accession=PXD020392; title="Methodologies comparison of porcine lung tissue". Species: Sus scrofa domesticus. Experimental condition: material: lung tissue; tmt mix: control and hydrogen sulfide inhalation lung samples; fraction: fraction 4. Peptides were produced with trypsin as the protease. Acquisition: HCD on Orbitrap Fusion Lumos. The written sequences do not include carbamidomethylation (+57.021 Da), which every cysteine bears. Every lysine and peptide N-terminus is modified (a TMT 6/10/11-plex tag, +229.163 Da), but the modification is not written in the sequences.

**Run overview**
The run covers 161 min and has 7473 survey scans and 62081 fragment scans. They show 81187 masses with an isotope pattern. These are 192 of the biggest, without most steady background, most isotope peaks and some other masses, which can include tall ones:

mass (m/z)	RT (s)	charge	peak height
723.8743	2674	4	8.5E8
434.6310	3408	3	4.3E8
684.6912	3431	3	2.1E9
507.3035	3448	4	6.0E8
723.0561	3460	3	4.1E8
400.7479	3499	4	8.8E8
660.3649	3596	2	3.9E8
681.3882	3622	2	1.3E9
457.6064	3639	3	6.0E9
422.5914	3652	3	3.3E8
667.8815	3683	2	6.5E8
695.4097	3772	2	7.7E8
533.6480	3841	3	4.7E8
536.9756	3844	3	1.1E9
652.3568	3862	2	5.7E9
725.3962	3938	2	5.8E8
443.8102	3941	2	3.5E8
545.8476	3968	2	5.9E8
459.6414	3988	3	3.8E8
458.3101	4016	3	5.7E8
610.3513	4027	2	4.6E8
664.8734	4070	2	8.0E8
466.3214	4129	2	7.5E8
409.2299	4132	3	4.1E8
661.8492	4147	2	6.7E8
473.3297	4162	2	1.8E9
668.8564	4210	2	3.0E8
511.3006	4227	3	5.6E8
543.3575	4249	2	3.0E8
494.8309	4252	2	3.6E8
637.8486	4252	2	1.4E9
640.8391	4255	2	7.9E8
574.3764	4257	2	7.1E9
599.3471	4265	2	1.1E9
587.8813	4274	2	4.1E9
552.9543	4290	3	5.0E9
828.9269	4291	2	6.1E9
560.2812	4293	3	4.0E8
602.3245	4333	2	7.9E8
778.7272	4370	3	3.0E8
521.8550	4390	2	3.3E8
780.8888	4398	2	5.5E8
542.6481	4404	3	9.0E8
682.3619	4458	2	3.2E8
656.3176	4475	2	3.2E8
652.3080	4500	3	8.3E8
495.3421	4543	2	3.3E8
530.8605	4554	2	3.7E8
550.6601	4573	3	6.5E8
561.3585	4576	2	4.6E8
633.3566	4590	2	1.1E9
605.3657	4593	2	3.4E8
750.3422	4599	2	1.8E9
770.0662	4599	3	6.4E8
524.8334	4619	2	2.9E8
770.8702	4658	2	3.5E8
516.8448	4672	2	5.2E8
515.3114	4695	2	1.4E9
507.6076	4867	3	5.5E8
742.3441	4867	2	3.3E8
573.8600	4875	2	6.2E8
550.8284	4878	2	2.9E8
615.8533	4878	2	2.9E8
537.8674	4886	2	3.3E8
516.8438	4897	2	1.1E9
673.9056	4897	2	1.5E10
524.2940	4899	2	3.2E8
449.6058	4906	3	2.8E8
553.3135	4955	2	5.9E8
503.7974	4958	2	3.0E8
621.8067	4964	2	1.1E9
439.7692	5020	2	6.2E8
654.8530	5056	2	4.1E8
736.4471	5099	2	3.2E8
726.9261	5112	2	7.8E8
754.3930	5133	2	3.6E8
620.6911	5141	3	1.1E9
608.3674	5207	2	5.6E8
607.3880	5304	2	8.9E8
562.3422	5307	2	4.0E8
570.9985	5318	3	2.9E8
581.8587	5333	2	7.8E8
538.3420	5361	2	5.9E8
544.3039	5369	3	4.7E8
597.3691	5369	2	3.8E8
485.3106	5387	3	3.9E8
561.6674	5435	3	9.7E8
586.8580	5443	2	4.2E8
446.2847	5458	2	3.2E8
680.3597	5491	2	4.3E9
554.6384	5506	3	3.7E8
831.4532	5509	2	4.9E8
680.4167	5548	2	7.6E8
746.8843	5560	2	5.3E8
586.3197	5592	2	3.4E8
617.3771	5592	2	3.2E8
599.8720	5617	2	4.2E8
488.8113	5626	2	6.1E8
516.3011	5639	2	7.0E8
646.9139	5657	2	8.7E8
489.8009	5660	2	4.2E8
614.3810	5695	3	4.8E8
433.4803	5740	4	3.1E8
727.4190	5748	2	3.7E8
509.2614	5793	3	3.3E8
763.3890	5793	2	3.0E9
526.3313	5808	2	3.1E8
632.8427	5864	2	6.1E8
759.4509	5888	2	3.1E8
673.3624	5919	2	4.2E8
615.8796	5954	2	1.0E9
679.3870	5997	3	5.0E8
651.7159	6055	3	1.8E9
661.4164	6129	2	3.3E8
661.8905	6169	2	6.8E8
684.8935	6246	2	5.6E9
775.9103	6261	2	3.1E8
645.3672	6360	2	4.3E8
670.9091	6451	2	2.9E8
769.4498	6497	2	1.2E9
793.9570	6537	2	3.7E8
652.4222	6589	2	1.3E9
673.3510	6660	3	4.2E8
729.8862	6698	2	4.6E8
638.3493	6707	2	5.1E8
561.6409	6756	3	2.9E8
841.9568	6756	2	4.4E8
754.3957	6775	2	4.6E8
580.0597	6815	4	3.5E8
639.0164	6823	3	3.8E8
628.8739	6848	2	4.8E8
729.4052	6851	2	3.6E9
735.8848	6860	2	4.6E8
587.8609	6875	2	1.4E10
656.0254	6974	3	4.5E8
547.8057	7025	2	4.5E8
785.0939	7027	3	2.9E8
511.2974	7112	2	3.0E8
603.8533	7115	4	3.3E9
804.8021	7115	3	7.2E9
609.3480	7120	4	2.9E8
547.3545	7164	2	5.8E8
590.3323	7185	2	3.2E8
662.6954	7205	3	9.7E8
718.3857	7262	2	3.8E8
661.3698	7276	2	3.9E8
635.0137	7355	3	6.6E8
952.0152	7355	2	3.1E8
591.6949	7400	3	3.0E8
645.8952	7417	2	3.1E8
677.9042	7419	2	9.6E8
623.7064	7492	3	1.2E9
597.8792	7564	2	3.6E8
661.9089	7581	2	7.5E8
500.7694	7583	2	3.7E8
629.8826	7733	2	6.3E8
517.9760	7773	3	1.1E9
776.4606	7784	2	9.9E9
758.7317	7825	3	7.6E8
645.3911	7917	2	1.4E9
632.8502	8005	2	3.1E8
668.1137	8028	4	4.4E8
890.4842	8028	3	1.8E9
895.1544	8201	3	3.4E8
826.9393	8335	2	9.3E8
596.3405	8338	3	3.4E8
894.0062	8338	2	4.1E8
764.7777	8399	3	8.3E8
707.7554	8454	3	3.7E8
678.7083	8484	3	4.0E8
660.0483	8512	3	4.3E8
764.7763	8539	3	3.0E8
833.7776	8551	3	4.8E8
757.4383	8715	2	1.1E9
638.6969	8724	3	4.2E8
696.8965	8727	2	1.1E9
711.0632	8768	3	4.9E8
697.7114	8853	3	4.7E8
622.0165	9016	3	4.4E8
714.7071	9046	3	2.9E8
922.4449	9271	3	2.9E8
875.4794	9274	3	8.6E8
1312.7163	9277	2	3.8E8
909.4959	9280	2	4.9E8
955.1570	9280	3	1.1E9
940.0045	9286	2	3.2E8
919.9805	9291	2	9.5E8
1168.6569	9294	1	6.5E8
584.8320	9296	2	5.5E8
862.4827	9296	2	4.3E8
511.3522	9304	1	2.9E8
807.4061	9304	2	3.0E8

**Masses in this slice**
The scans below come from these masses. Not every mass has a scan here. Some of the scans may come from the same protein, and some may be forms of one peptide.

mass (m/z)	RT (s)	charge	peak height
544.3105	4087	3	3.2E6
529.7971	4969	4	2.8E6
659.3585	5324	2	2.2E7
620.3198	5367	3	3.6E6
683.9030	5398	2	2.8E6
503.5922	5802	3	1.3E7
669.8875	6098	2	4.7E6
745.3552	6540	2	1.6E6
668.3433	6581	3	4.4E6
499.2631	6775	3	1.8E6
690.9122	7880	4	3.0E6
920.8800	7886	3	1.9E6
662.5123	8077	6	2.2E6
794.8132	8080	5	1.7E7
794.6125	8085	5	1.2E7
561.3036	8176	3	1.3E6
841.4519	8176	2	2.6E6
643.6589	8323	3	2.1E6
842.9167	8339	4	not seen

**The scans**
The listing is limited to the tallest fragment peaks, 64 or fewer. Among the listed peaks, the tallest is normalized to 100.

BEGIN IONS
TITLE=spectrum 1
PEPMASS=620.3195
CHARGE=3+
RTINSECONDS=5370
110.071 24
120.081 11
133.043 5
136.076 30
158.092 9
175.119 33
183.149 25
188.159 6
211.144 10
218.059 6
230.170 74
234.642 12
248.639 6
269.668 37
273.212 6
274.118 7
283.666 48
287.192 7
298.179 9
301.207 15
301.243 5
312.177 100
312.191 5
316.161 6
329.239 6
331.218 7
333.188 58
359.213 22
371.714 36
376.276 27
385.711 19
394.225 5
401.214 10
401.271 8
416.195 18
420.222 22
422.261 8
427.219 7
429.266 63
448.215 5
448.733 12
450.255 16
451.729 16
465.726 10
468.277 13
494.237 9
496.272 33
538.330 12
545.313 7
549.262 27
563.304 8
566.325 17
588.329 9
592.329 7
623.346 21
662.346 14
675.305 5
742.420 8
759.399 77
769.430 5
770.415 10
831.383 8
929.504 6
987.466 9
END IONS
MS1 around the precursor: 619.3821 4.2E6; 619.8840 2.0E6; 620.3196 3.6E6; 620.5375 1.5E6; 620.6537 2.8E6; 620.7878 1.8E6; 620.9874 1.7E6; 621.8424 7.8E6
Possible sequences:
1. AQHGFCGIPITDTGR	99%
Peak annotations: 110.071 (Imm-H) | 120.081 (Imm-F) | 133.043 (Imm-C(cam)) | 158.092 (y1-17) | 175.119 (y1) | 183.149 (int. IP-28) | 211.144 (int. IP) | 218.059 (int. CG) | 230.170 (intact tag) | 273.212 (a1) | 283.666 (b3^2) | 301.207 (b1) | 312.177 (b4^2) | 312.191 (int. PIT) | 316.161 (y3-17) | 333.188 (y3) | 385.711 (b5^2) | 401.271 (a2) | 427.219 (int. PITD) | 429.266 (b2) | 448.215 (y4) | 465.726 (b6^2) | 494.237 (b7^2) | 538.330 (a3) | 549.262 (y5) | 566.325 (b3) | 623.346 (b4) | 662.346 (y6) | 742.420 (a5) | 759.399 (y7) | 770.415 (b5) | 929.504 (y9) | 987.466 (b7)

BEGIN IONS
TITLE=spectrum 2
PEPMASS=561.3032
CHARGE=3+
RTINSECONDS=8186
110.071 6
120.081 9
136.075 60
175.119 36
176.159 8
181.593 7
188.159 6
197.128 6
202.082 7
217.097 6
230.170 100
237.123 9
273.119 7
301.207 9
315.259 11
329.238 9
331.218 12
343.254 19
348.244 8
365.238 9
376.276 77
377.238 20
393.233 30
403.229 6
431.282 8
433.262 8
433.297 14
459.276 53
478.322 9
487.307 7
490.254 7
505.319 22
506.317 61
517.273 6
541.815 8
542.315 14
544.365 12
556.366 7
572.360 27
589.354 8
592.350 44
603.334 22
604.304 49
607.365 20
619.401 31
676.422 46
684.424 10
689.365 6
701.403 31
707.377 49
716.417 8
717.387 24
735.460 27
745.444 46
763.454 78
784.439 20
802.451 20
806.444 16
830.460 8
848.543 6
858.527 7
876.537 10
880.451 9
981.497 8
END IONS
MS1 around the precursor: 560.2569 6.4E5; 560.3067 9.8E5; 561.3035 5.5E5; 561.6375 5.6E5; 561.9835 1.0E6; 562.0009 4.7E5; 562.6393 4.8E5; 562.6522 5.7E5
Possible sequences:
1. TQLETYISNLDR	99%
Peak annotations: 136.075 (Imm-Y) | 175.119 (y1) | 230.170 (intact tag) | 273.119 (y2-17) | 331.218 (b1) | 403.229 (y3) | 431.282 (a2) | 459.276 (b2) | 517.273 (y4) | 544.365 (a3) | 572.360 (b3) | 604.304 (y5) | 701.403 (b4) | 717.387 (y6) | 784.439 (b5-18) | 802.451 (b5) | 880.451 (y7) | 981.497 (y8)

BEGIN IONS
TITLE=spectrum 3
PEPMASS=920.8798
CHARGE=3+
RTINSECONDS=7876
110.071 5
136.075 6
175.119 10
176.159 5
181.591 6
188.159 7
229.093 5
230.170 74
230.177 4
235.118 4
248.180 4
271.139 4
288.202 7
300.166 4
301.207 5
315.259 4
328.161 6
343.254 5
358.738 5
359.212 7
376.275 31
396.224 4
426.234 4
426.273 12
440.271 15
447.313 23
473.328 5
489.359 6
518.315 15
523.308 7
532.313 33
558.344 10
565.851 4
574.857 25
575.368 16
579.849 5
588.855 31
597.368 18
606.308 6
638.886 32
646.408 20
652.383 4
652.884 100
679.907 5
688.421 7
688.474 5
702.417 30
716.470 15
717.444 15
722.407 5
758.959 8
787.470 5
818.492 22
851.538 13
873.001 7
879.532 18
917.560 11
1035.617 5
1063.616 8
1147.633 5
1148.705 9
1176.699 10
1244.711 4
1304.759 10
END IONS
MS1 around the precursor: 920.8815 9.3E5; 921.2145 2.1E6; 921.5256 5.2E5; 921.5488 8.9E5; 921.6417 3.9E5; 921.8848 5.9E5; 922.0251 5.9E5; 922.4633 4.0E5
Possible sequences:
1. EKYPSLQVIGGNVVTAAQAK	99%
Peak annotations: 136.075 (Imm-Y) | 229.093 (int. GGN) | 230.170 (intact tag) | 271.139 (int. GNV) | 328.161 (int. GGNV) | 358.738 (b2^2) | 359.212 (b1) | 376.275 (y1) | 426.234 (int. PSLQ) | 440.271 (b3^2) | 447.313 (y2) | 523.308 (b5-18^2) | 532.313 (b5^2) | 558.344 (y3-17) | 575.368 (y3) | 579.849 (b6-18^2) | 588.855 (b6^2) | 646.408 (y4) | 652.884 (b7^2) | 688.474 (a2) | 702.417 (b8^2) | 716.470 (b2) | 717.444 (y5) | 758.959 (b9^2) | 787.470 (b10^2) | 818.492 (y6) | 851.538 (a3) | 873.001 (b12^2) | 879.532 (b3) | 917.560 (y7) | 1035.617 (a5) | 1063.616 (b5) | 1148.705 (a6) | 1176.699 (b6) | 1244.711 (y11) | 1304.759 (b7)

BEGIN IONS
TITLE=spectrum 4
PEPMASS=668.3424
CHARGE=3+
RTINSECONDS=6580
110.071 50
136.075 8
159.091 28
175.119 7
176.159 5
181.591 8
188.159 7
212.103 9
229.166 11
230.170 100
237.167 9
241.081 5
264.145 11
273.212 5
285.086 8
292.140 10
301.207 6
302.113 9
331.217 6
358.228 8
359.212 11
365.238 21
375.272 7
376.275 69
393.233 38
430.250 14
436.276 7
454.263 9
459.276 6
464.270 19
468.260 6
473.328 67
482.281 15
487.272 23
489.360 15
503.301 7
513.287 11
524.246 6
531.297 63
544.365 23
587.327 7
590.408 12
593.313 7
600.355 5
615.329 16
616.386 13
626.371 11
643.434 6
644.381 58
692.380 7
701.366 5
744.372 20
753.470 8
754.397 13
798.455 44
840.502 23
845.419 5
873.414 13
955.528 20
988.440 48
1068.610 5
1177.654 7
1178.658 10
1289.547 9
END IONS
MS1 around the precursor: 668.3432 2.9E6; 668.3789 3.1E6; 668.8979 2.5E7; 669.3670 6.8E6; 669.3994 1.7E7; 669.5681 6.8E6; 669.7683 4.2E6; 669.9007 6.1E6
Possible sequences:
1. AGEQEEDWDAVAPK	99%
Peak annotations: 159.091 (Imm-W) | 230.170 (intact tag) | 237.167 (y2^2) | 273.212 (a1) | 301.207 (b1) | 358.228 (b2) | 376.275 (y1) | 459.276 (a3) | 473.328 (y2) | 487.272 (b3) | 544.365 (y3) | 615.329 (b4) | 643.434 (y4) | 744.372 (b5) | 845.419 (a6) | 873.414 (b6) | 988.440 (b7) | 1289.547 (b9)

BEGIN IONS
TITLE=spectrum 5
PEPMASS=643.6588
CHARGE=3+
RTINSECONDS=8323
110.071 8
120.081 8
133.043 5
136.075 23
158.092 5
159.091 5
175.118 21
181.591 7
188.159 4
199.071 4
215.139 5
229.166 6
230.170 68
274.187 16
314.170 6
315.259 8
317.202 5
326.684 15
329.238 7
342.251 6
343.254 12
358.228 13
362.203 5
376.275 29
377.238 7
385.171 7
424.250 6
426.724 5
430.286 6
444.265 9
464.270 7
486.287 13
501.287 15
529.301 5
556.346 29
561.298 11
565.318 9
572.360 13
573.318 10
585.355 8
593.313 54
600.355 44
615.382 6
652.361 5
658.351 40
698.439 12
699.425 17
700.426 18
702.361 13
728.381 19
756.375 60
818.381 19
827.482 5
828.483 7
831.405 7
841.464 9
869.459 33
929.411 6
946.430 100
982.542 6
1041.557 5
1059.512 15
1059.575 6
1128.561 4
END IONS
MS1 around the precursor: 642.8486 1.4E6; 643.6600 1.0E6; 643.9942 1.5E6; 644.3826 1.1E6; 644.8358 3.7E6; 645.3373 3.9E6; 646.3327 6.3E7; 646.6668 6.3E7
Possible sequences:
1. FSEYLLECPSAEVR	99%
Peak annotations: 120.081 (Imm-F) | 133.043 (Imm-C(cam)) | 136.075 (Imm-Y) | 158.092 (y1-17) | 175.118 (y1) | 230.170 (intact tag) | 274.187 (y2) | 377.238 (b1) | 385.171 (int. PSAE) | 464.270 (b2) | 561.298 (y5) | 565.318 (a3) | 593.313 (b3) | 658.351 (y6) | 728.381 (a4) | 756.375 (b4) | 818.381 (y7) | 841.464 (a5) | 869.459 (b5) | 929.411 (y8-18) | 982.542 (b6)

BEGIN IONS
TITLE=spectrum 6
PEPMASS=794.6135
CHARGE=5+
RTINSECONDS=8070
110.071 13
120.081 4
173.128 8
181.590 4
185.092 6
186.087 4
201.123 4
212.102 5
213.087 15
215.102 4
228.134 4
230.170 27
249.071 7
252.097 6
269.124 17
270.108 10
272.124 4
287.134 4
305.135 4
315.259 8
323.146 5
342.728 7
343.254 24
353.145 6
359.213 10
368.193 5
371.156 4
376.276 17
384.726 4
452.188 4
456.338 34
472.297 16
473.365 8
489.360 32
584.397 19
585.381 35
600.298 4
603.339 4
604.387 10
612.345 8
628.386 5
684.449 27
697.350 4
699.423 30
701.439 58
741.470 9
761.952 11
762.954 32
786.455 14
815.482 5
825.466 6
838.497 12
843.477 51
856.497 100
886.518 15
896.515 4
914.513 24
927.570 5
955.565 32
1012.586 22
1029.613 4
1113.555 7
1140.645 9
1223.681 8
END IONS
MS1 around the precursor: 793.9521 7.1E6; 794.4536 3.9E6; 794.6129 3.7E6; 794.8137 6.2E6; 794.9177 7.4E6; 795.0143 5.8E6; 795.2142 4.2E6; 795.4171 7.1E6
Possible sequences:
1. LLQDSGAPDGTLNVIHGQHEAVNFICDHPDIK	90%
Peak annotations: 110.071 (Imm-H) | 120.081 (Imm-F) | 185.092 (int. PD-28) | 186.087 (int. GQ) | 213.087 (int. PD) | 228.134 (int. LN) | 230.170 (intact tag) | 270.108 (int. PDG) | 315.259 (a1) | 323.146 (int. HGQ) | 343.254 (b1) | 371.156 (int. PDGT) | 376.276 (y1) | 452.188 (int. GQHE) | 456.338 (b2) | 489.360 (y2) | 584.397 (b3) | 604.387 (y3) | 699.423 (b4) | 701.439 (y4) | 786.455 (b5) | 815.482 (a6) | 825.466 (b6-18) | 838.497 (y5) | 843.477 (b6) | 886.518 (a7) | 914.513 (b7) | 1113.555 (y7)

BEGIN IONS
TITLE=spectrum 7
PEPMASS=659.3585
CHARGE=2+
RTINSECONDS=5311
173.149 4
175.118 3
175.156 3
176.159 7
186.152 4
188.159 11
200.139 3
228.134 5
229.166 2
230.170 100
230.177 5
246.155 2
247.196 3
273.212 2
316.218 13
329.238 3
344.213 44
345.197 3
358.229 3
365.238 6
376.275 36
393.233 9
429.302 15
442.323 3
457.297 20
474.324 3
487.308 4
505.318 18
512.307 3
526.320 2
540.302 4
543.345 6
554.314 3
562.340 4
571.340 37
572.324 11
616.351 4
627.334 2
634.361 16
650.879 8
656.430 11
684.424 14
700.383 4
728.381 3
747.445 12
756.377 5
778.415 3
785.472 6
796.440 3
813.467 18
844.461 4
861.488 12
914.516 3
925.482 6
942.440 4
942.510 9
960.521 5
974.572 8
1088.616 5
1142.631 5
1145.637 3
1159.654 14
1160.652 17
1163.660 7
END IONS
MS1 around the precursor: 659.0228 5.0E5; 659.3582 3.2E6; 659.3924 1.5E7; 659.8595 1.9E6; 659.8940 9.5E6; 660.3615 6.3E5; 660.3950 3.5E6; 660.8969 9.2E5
Possible sequences:
1. YFSEADK	90%
Peak annotations: 230.170 (intact tag) | 365.238 (a1) | 376.275 (y1) | 393.233 (b1) | 512.307 (a2) | 540.302 (b2) | 562.340 (y3) | 627.334 (b3) | 728.381 (a4) | 756.377 (b4) | 778.415 (y5) | 925.482 (y6) | 942.440 (b6)
Likely interfering peptide: NLNLEEK/2 at m/z 659.39, with 457.297 (b2) | 505.318 (y2) | 571.340 (b3) | 634.361 (y3) | 684.424 (b4) | 747.445 (y4) | 813.467 (b5) | 861.488 (y5) | 942.510 (b6) | 974.572 (y6)

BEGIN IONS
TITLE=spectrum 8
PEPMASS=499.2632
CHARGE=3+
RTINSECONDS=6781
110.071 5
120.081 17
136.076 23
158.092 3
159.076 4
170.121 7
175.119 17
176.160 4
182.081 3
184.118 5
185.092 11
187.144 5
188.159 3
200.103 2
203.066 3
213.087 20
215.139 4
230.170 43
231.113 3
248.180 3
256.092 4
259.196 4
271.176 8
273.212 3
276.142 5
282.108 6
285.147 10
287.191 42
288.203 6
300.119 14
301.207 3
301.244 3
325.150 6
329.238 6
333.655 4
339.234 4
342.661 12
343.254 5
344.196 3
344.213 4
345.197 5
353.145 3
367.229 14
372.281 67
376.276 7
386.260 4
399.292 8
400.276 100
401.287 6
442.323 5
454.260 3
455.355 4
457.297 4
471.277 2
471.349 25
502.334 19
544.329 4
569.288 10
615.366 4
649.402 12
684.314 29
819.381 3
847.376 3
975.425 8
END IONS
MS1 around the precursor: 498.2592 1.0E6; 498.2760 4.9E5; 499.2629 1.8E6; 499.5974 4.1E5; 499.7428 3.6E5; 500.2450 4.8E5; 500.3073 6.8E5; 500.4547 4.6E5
Possible sequences:
1. HSDDYFTLLR	99%
Peak annotations: 110.071 (Imm-H) | 120.081 (Imm-F) | 136.076 (Imm-Y) | 158.092 (y1-17) | 175.119 (y1) | 184.118 (b1^2) | 230.170 (intact tag) | 271.176 (y2-17) | 276.142 (b3-18^2) | 285.147 (b3^2) | 288.203 (y2) | 333.655 (b4-18^2) | 339.234 (a1) | 342.661 (b4^2) | 367.229 (b1) | 401.287 (y3) | 454.260 (b2) | 502.334 (y4) | 569.288 (b3) | 649.402 (y5) | 684.314 (b4) | 819.381 (a5) | 847.376 (b5)

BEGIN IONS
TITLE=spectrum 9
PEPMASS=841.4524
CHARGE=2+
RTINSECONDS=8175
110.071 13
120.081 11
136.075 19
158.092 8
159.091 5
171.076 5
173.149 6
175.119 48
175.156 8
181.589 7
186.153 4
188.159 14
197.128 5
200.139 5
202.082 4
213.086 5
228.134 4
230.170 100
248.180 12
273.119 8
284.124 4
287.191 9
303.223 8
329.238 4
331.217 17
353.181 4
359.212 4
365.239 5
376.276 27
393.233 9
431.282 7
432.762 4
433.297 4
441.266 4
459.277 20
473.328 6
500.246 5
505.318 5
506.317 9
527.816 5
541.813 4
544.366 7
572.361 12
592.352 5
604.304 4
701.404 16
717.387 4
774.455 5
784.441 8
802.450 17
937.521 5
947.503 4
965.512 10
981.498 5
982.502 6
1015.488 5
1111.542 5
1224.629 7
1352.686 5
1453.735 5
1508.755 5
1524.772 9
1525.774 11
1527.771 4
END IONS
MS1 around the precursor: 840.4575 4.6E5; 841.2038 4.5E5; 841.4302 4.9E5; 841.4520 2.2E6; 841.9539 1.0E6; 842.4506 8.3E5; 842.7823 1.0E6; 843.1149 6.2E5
Same neutral mass as scan 2, at another charge and at about the same time. The peaks in common include that scan's b2, b3, b4, b5, y1, y5, y6 and y8.
Possible sequences:
1. TQLETYISNLDR	99%
Peak annotations: 136.075 (Imm-Y) | 158.092 (y1-17) | 175.119 (y1) | 230.170 (intact tag) | 273.119 (y2-17) | 303.223 (a1) | 331.217 (b1) | 431.282 (a2) | 441.266 (b2-18) | 459.277 (b2) | 500.246 (y4-17) | 544.366 (a3) | 572.361 (b3) | 604.304 (y5) | 701.404 (b4) | 717.387 (y6) | 774.455 (a5) | 784.441 (b5-18) | 802.450 (b5) | 937.521 (a6) | 947.503 (b6-18) | 965.512 (b6) | 981.498 (y8) | 982.502 (y8 iso1)

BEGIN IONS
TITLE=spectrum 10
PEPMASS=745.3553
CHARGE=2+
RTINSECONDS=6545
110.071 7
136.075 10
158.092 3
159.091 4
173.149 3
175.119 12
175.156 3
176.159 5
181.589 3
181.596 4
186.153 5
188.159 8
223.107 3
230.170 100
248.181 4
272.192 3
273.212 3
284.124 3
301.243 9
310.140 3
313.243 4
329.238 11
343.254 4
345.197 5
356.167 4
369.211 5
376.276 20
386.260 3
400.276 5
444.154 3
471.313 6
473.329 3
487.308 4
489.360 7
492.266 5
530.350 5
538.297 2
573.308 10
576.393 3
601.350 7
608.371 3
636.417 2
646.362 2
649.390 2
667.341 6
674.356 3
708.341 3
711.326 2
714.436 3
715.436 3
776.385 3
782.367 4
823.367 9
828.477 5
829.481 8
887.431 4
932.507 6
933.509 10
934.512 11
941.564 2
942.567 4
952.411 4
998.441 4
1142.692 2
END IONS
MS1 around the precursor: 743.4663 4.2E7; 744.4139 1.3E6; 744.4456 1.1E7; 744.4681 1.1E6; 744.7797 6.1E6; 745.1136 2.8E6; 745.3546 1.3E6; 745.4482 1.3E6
Possible sequences:
1. FDTDDELSYR	90%
Peak annotations: 136.075 (Imm-Y) | 158.092 (y1-17) | 175.119 (y1) | 230.170 (intact tag) | 492.266 (b2) | 538.297 (y4) | 667.341 (y5) | 708.341 (b4) | 782.367 (y6) | 823.367 (b5) | 952.411 (b6) | 998.441 (y8)

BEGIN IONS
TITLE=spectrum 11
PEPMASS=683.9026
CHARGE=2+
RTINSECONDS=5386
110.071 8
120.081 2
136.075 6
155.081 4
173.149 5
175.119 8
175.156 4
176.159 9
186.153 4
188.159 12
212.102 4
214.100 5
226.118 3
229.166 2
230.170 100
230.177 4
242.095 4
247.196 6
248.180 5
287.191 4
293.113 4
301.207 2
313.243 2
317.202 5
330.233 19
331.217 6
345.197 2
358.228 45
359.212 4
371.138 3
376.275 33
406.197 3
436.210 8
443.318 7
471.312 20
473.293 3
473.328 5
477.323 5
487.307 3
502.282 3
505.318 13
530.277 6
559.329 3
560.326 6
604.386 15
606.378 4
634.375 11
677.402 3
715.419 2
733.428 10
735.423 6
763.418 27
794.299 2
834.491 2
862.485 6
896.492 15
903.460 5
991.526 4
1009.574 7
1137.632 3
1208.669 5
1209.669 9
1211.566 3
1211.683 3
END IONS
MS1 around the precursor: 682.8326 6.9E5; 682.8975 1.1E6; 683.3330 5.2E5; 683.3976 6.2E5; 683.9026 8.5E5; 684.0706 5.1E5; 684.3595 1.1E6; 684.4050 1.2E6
Possible sequences:
1. QIYEVEK	99%
Peak annotations: 136.075 (Imm-Y) | 230.170 (intact tag) | 293.113 (int. YE) | 330.233 (a1) | 358.228 (b1) | 376.275 (y1) | 406.197 (int. IYE) | 443.318 (a2) | 471.312 (b2) | 487.307 (y2-18) | 505.318 (y2) | 604.386 (y3) | 606.378 (a3) | 634.375 (b3) | 715.419 (y4-18) | 733.428 (y4) | 735.423 (a4) | 763.418 (b4) | 834.491 (a5) | 862.485 (b5) | 896.492 (y5) | 991.526 (b6) | 1009.574 (y6)

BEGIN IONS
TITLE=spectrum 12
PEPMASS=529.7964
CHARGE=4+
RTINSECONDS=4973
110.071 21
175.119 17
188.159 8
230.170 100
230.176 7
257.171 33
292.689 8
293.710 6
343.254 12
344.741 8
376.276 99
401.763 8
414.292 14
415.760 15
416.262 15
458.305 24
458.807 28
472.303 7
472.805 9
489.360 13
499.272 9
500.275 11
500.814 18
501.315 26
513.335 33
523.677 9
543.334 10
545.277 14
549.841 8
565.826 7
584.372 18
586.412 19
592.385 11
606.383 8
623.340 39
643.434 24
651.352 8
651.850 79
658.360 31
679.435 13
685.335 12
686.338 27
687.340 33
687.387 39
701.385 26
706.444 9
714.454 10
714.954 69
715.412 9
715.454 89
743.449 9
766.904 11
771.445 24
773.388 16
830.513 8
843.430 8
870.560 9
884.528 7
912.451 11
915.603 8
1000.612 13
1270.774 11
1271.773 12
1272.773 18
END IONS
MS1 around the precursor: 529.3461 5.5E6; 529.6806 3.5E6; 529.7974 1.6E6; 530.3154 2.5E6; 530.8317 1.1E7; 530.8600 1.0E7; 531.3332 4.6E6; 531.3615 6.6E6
Possible sequences:
1. LAEDDKDGVMAHK	99%
Peak annotations: 110.071 (Imm-H) | 230.170 (intact tag) | 257.171 (y2^2) | 292.689 (y3^2) | 343.254 (b1) | 376.276 (y1) | 414.292 (b2) | 513.335 (y2) | 543.334 (b3) | 565.826 (b6^2) | 584.372 (y3) | 623.340 (b7^2) | 651.850 (b8^2) | 658.360 (b4) | 701.385 (b9^2) | 715.412 (y4) | 766.904 (b10^2) | 773.388 (b5) | 843.430 (y11-17^2)
Likely interfering peptide: KEGGLGPLK/3 at m/z 529.35, with 489.360 (y2) | 586.412 (y3) | 643.434 (y4) | 830.513 (b4) | 870.560 (y7)

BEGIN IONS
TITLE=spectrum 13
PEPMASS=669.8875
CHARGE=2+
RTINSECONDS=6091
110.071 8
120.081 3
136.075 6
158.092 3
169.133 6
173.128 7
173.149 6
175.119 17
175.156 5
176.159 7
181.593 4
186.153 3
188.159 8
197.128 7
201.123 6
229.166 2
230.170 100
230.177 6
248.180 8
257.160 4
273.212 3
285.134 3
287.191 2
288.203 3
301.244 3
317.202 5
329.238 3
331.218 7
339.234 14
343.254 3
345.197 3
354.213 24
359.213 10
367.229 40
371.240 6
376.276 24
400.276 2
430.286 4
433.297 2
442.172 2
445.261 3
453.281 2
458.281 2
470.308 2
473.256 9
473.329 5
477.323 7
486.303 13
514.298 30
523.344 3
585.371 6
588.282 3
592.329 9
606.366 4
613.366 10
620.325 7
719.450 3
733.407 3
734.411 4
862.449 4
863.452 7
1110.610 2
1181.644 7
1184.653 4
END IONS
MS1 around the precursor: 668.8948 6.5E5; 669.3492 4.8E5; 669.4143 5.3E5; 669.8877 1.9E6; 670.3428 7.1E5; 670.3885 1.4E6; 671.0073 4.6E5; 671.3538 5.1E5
Possible sequences:
1. ENFLETK	99%
Peak annotations: 120.081 (Imm-F) | 230.170 (intact tag) | 331.218 (a1) | 359.213 (b1) | 376.276 (y1) | 445.261 (a2) | 473.256 (b2) | 477.323 (y2) | 592.329 (a3) | 606.366 (y3) | 620.325 (b3) | 719.450 (y4) | 733.407 (b4) | 862.449 (b5)

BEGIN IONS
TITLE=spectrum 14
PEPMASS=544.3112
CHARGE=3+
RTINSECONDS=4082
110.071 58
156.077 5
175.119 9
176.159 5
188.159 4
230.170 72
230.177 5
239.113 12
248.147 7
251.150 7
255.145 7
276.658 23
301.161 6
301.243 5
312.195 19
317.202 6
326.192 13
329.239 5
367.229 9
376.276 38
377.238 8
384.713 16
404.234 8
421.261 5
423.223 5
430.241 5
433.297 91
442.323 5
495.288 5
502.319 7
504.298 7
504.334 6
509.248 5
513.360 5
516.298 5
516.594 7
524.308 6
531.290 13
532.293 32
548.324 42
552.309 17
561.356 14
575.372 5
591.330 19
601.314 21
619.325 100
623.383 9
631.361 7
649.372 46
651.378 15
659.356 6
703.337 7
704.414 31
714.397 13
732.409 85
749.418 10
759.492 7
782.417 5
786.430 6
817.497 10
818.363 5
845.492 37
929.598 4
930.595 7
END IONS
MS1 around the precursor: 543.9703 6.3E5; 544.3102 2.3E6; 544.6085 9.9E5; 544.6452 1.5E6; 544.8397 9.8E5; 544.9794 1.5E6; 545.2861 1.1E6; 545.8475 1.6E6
Possible sequences:
1. SSQSLLHTDGK	99%
Peak annotations: 110.071 (Imm-H) | 230.170 (intact tag) | 239.113 (int. HT) | 251.150 (int. LH) | 317.202 (b1) | 376.276 (y1) | 384.713 (y5-18^2) | 404.234 (b2) | 433.297 (y2) | 504.298 (a3) | 532.293 (b3) | 548.324 (y3) | 591.330 (a4) | 601.314 (b4-18) | 619.325 (b4) | 631.361 (y4-18) | 649.372 (y4) | 704.414 (a5) | 714.397 (b5-18) | 732.409 (b5) | 786.430 (y5) | 817.497 (a6) | 845.492 (b6)

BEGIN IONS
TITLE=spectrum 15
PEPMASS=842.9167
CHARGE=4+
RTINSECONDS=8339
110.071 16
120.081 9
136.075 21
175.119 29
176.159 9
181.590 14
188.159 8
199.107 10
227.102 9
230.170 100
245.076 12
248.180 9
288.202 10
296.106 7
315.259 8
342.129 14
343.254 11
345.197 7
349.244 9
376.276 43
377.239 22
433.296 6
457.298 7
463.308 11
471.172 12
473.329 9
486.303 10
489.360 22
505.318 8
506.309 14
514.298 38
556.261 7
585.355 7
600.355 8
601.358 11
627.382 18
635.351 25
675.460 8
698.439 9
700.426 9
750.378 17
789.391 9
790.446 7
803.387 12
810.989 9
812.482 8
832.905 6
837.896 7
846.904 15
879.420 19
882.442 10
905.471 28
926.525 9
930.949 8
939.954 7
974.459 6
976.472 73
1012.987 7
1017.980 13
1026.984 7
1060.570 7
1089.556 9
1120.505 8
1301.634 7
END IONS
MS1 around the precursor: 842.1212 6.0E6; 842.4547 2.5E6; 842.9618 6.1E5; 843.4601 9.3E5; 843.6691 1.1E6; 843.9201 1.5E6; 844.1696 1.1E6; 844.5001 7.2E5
Possible sequences:
1. FHIYN(+0.98)GTRPCESVSSSVQLPEDELFAR	98%
Peak annotations: 110.071 (Imm-H) | 120.081 (Imm-F) | 136.075 (Imm-Y) | 175.119 (y1) | 199.107 (int. PE-28) | 227.102 (int. PE) | 230.170 (intact tag) | 245.076 (int. ED) | 342.129 (int. PED) | 349.244 (a1) | 377.239 (b1) | 471.172 (int. PEDE) | 486.303 (a2) | 506.309 (y4) | 514.298 (b2) | 627.382 (b3) | 635.351 (y5) | 750.378 (y6) | 789.391 (y14^2) | 790.446 (b4) | 803.387 (b11^2) | 837.896 (b12-18^2) | 846.904 (b12^2) | 879.420 (y7) | 882.442 (y16^2) | 905.471 (b5) | 930.949 (b14-18^2) | 939.954 (b14^2) | 974.459 (b15-18^2) | 976.472 (y8) | 1017.980 (b16-18^2) | 1026.984 (b16^2) | 1089.556 (y9) | 1301.634 (b21-17^2)

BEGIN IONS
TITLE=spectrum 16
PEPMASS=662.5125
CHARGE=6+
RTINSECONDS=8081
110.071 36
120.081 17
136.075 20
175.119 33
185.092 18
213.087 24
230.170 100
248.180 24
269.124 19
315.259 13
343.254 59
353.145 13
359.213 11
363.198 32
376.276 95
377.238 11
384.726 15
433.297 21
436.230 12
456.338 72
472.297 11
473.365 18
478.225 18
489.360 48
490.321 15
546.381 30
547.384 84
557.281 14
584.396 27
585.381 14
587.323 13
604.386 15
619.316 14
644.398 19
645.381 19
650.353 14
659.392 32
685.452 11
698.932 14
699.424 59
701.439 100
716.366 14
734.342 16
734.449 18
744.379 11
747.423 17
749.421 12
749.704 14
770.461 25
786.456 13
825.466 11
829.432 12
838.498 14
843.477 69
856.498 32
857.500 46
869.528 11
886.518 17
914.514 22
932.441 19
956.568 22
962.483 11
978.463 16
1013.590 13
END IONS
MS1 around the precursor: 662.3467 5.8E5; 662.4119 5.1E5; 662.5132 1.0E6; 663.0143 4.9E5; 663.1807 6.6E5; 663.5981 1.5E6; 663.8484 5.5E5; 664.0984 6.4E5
Possible sequences:
1. LLQDSGAPDGTLNVIHGQHEAVNFICDHPDIK via the M+1 peak	98%
Peak annotations: 110.071 (Imm-H) | 120.081 (Imm-F) | 185.092 (int. PD-28) | 213.087 (int. PD) | 230.170 (intact tag) | 315.259 (a1) | 343.254 (b1) | 376.276 (y1) | 436.230 (int. IHGQ) | 456.338 (b2) | 489.360 (y2) | 557.281 (y7^2) | 584.396 (b3) | 604.386 (y3) | 699.424 (b4) | 701.439 (y4) | 744.379 (y10^2) | 786.456 (b5) | 825.466 (b6-18) | 829.432 (y12^2) | 838.498 (y5) | 843.477 (b6) | 886.518 (a7) | 914.514 (b7) | 962.483 (y14^2)

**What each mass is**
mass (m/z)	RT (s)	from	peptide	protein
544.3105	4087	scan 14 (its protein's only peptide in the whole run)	SSQSLLHTDGK	Ig-like domain-containing protein (A0A4X1W4I1) (rests on one peptide)
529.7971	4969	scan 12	LAEDDKDGVMAHK	ubiquitinyl hydrolase 1 (A0A480TIC3)
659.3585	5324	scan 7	YFSEADK	IMPDH
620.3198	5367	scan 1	AQHGFCGIPITDTGR	IMPDH
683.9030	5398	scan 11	QIYEVEK	MRPL1
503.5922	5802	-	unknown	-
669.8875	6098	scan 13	ENFLETK	MRPL1
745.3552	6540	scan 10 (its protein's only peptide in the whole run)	FDTDDELSYR	MYO10 (rests on one peptide)
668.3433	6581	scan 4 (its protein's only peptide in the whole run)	AGEQEEDWDAVAPK	EMG1 (rests on one peptide)
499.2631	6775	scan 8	HSDDYFTLLR	ubiquitinyl hydrolase 1 (A0A480TIC3)
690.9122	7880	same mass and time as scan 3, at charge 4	EKYPSLQVIGGNVVTAAQAK	IMPDH
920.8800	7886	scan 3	EKYPSLQVIGGNVVTAAQAK	IMPDH
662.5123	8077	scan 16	LLQDSGAPDGTLNVIHGQHEAVNFICDHPDIK via the M+1 peak	ALDH6A1
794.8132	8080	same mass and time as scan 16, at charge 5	LLQDSGAPDGTLNVIHGQHEAVNFICDHPDIK via the M+1 peak	ALDH6A1
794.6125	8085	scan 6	LLQDSGAPDGTLNVIHGQHEAVNFICDHPDIK	ALDH6A1
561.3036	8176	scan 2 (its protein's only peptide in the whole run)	TQLETYISNLDR	GALNT4 (rests on one peptide)
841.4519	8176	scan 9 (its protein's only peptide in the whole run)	TQLETYISNLDR	GALNT4 (rests on one peptide)
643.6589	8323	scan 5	FSEYLLECPSAEVR	ubiquitinyl hydrolase 1 (A0A480TIC3)
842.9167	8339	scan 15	FHIYN(+0.98)GTRPCESVSSSVQLPEDELFAR	ubiquitinyl hydrolase 1 (A0A480TIC3)

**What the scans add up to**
- Scans 1, 3 and 7: 3 peptides of Inosine-5'-monophosphate dehydrogenase (IMPDH, A0A8D1T823). These scans cover residues 847-861, 1004-1023 and 1142-1148 of its 1226 residues.
- Scans 5, 8, 12 and 15: 4 peptides of ubiquitinyl hydrolase 1 (A0A480TIC3). These scans cover residues 184-210, 494-506, 1377-1386 and 2104-2117 of its 2558 residues.
- Scans 11 and 13: 2 peptides of Large ribosomal subunit protein uL1m (MRPL1, A0A8W4FN44). These scans cover residues 99-105 and 254-260 of its 329 residues.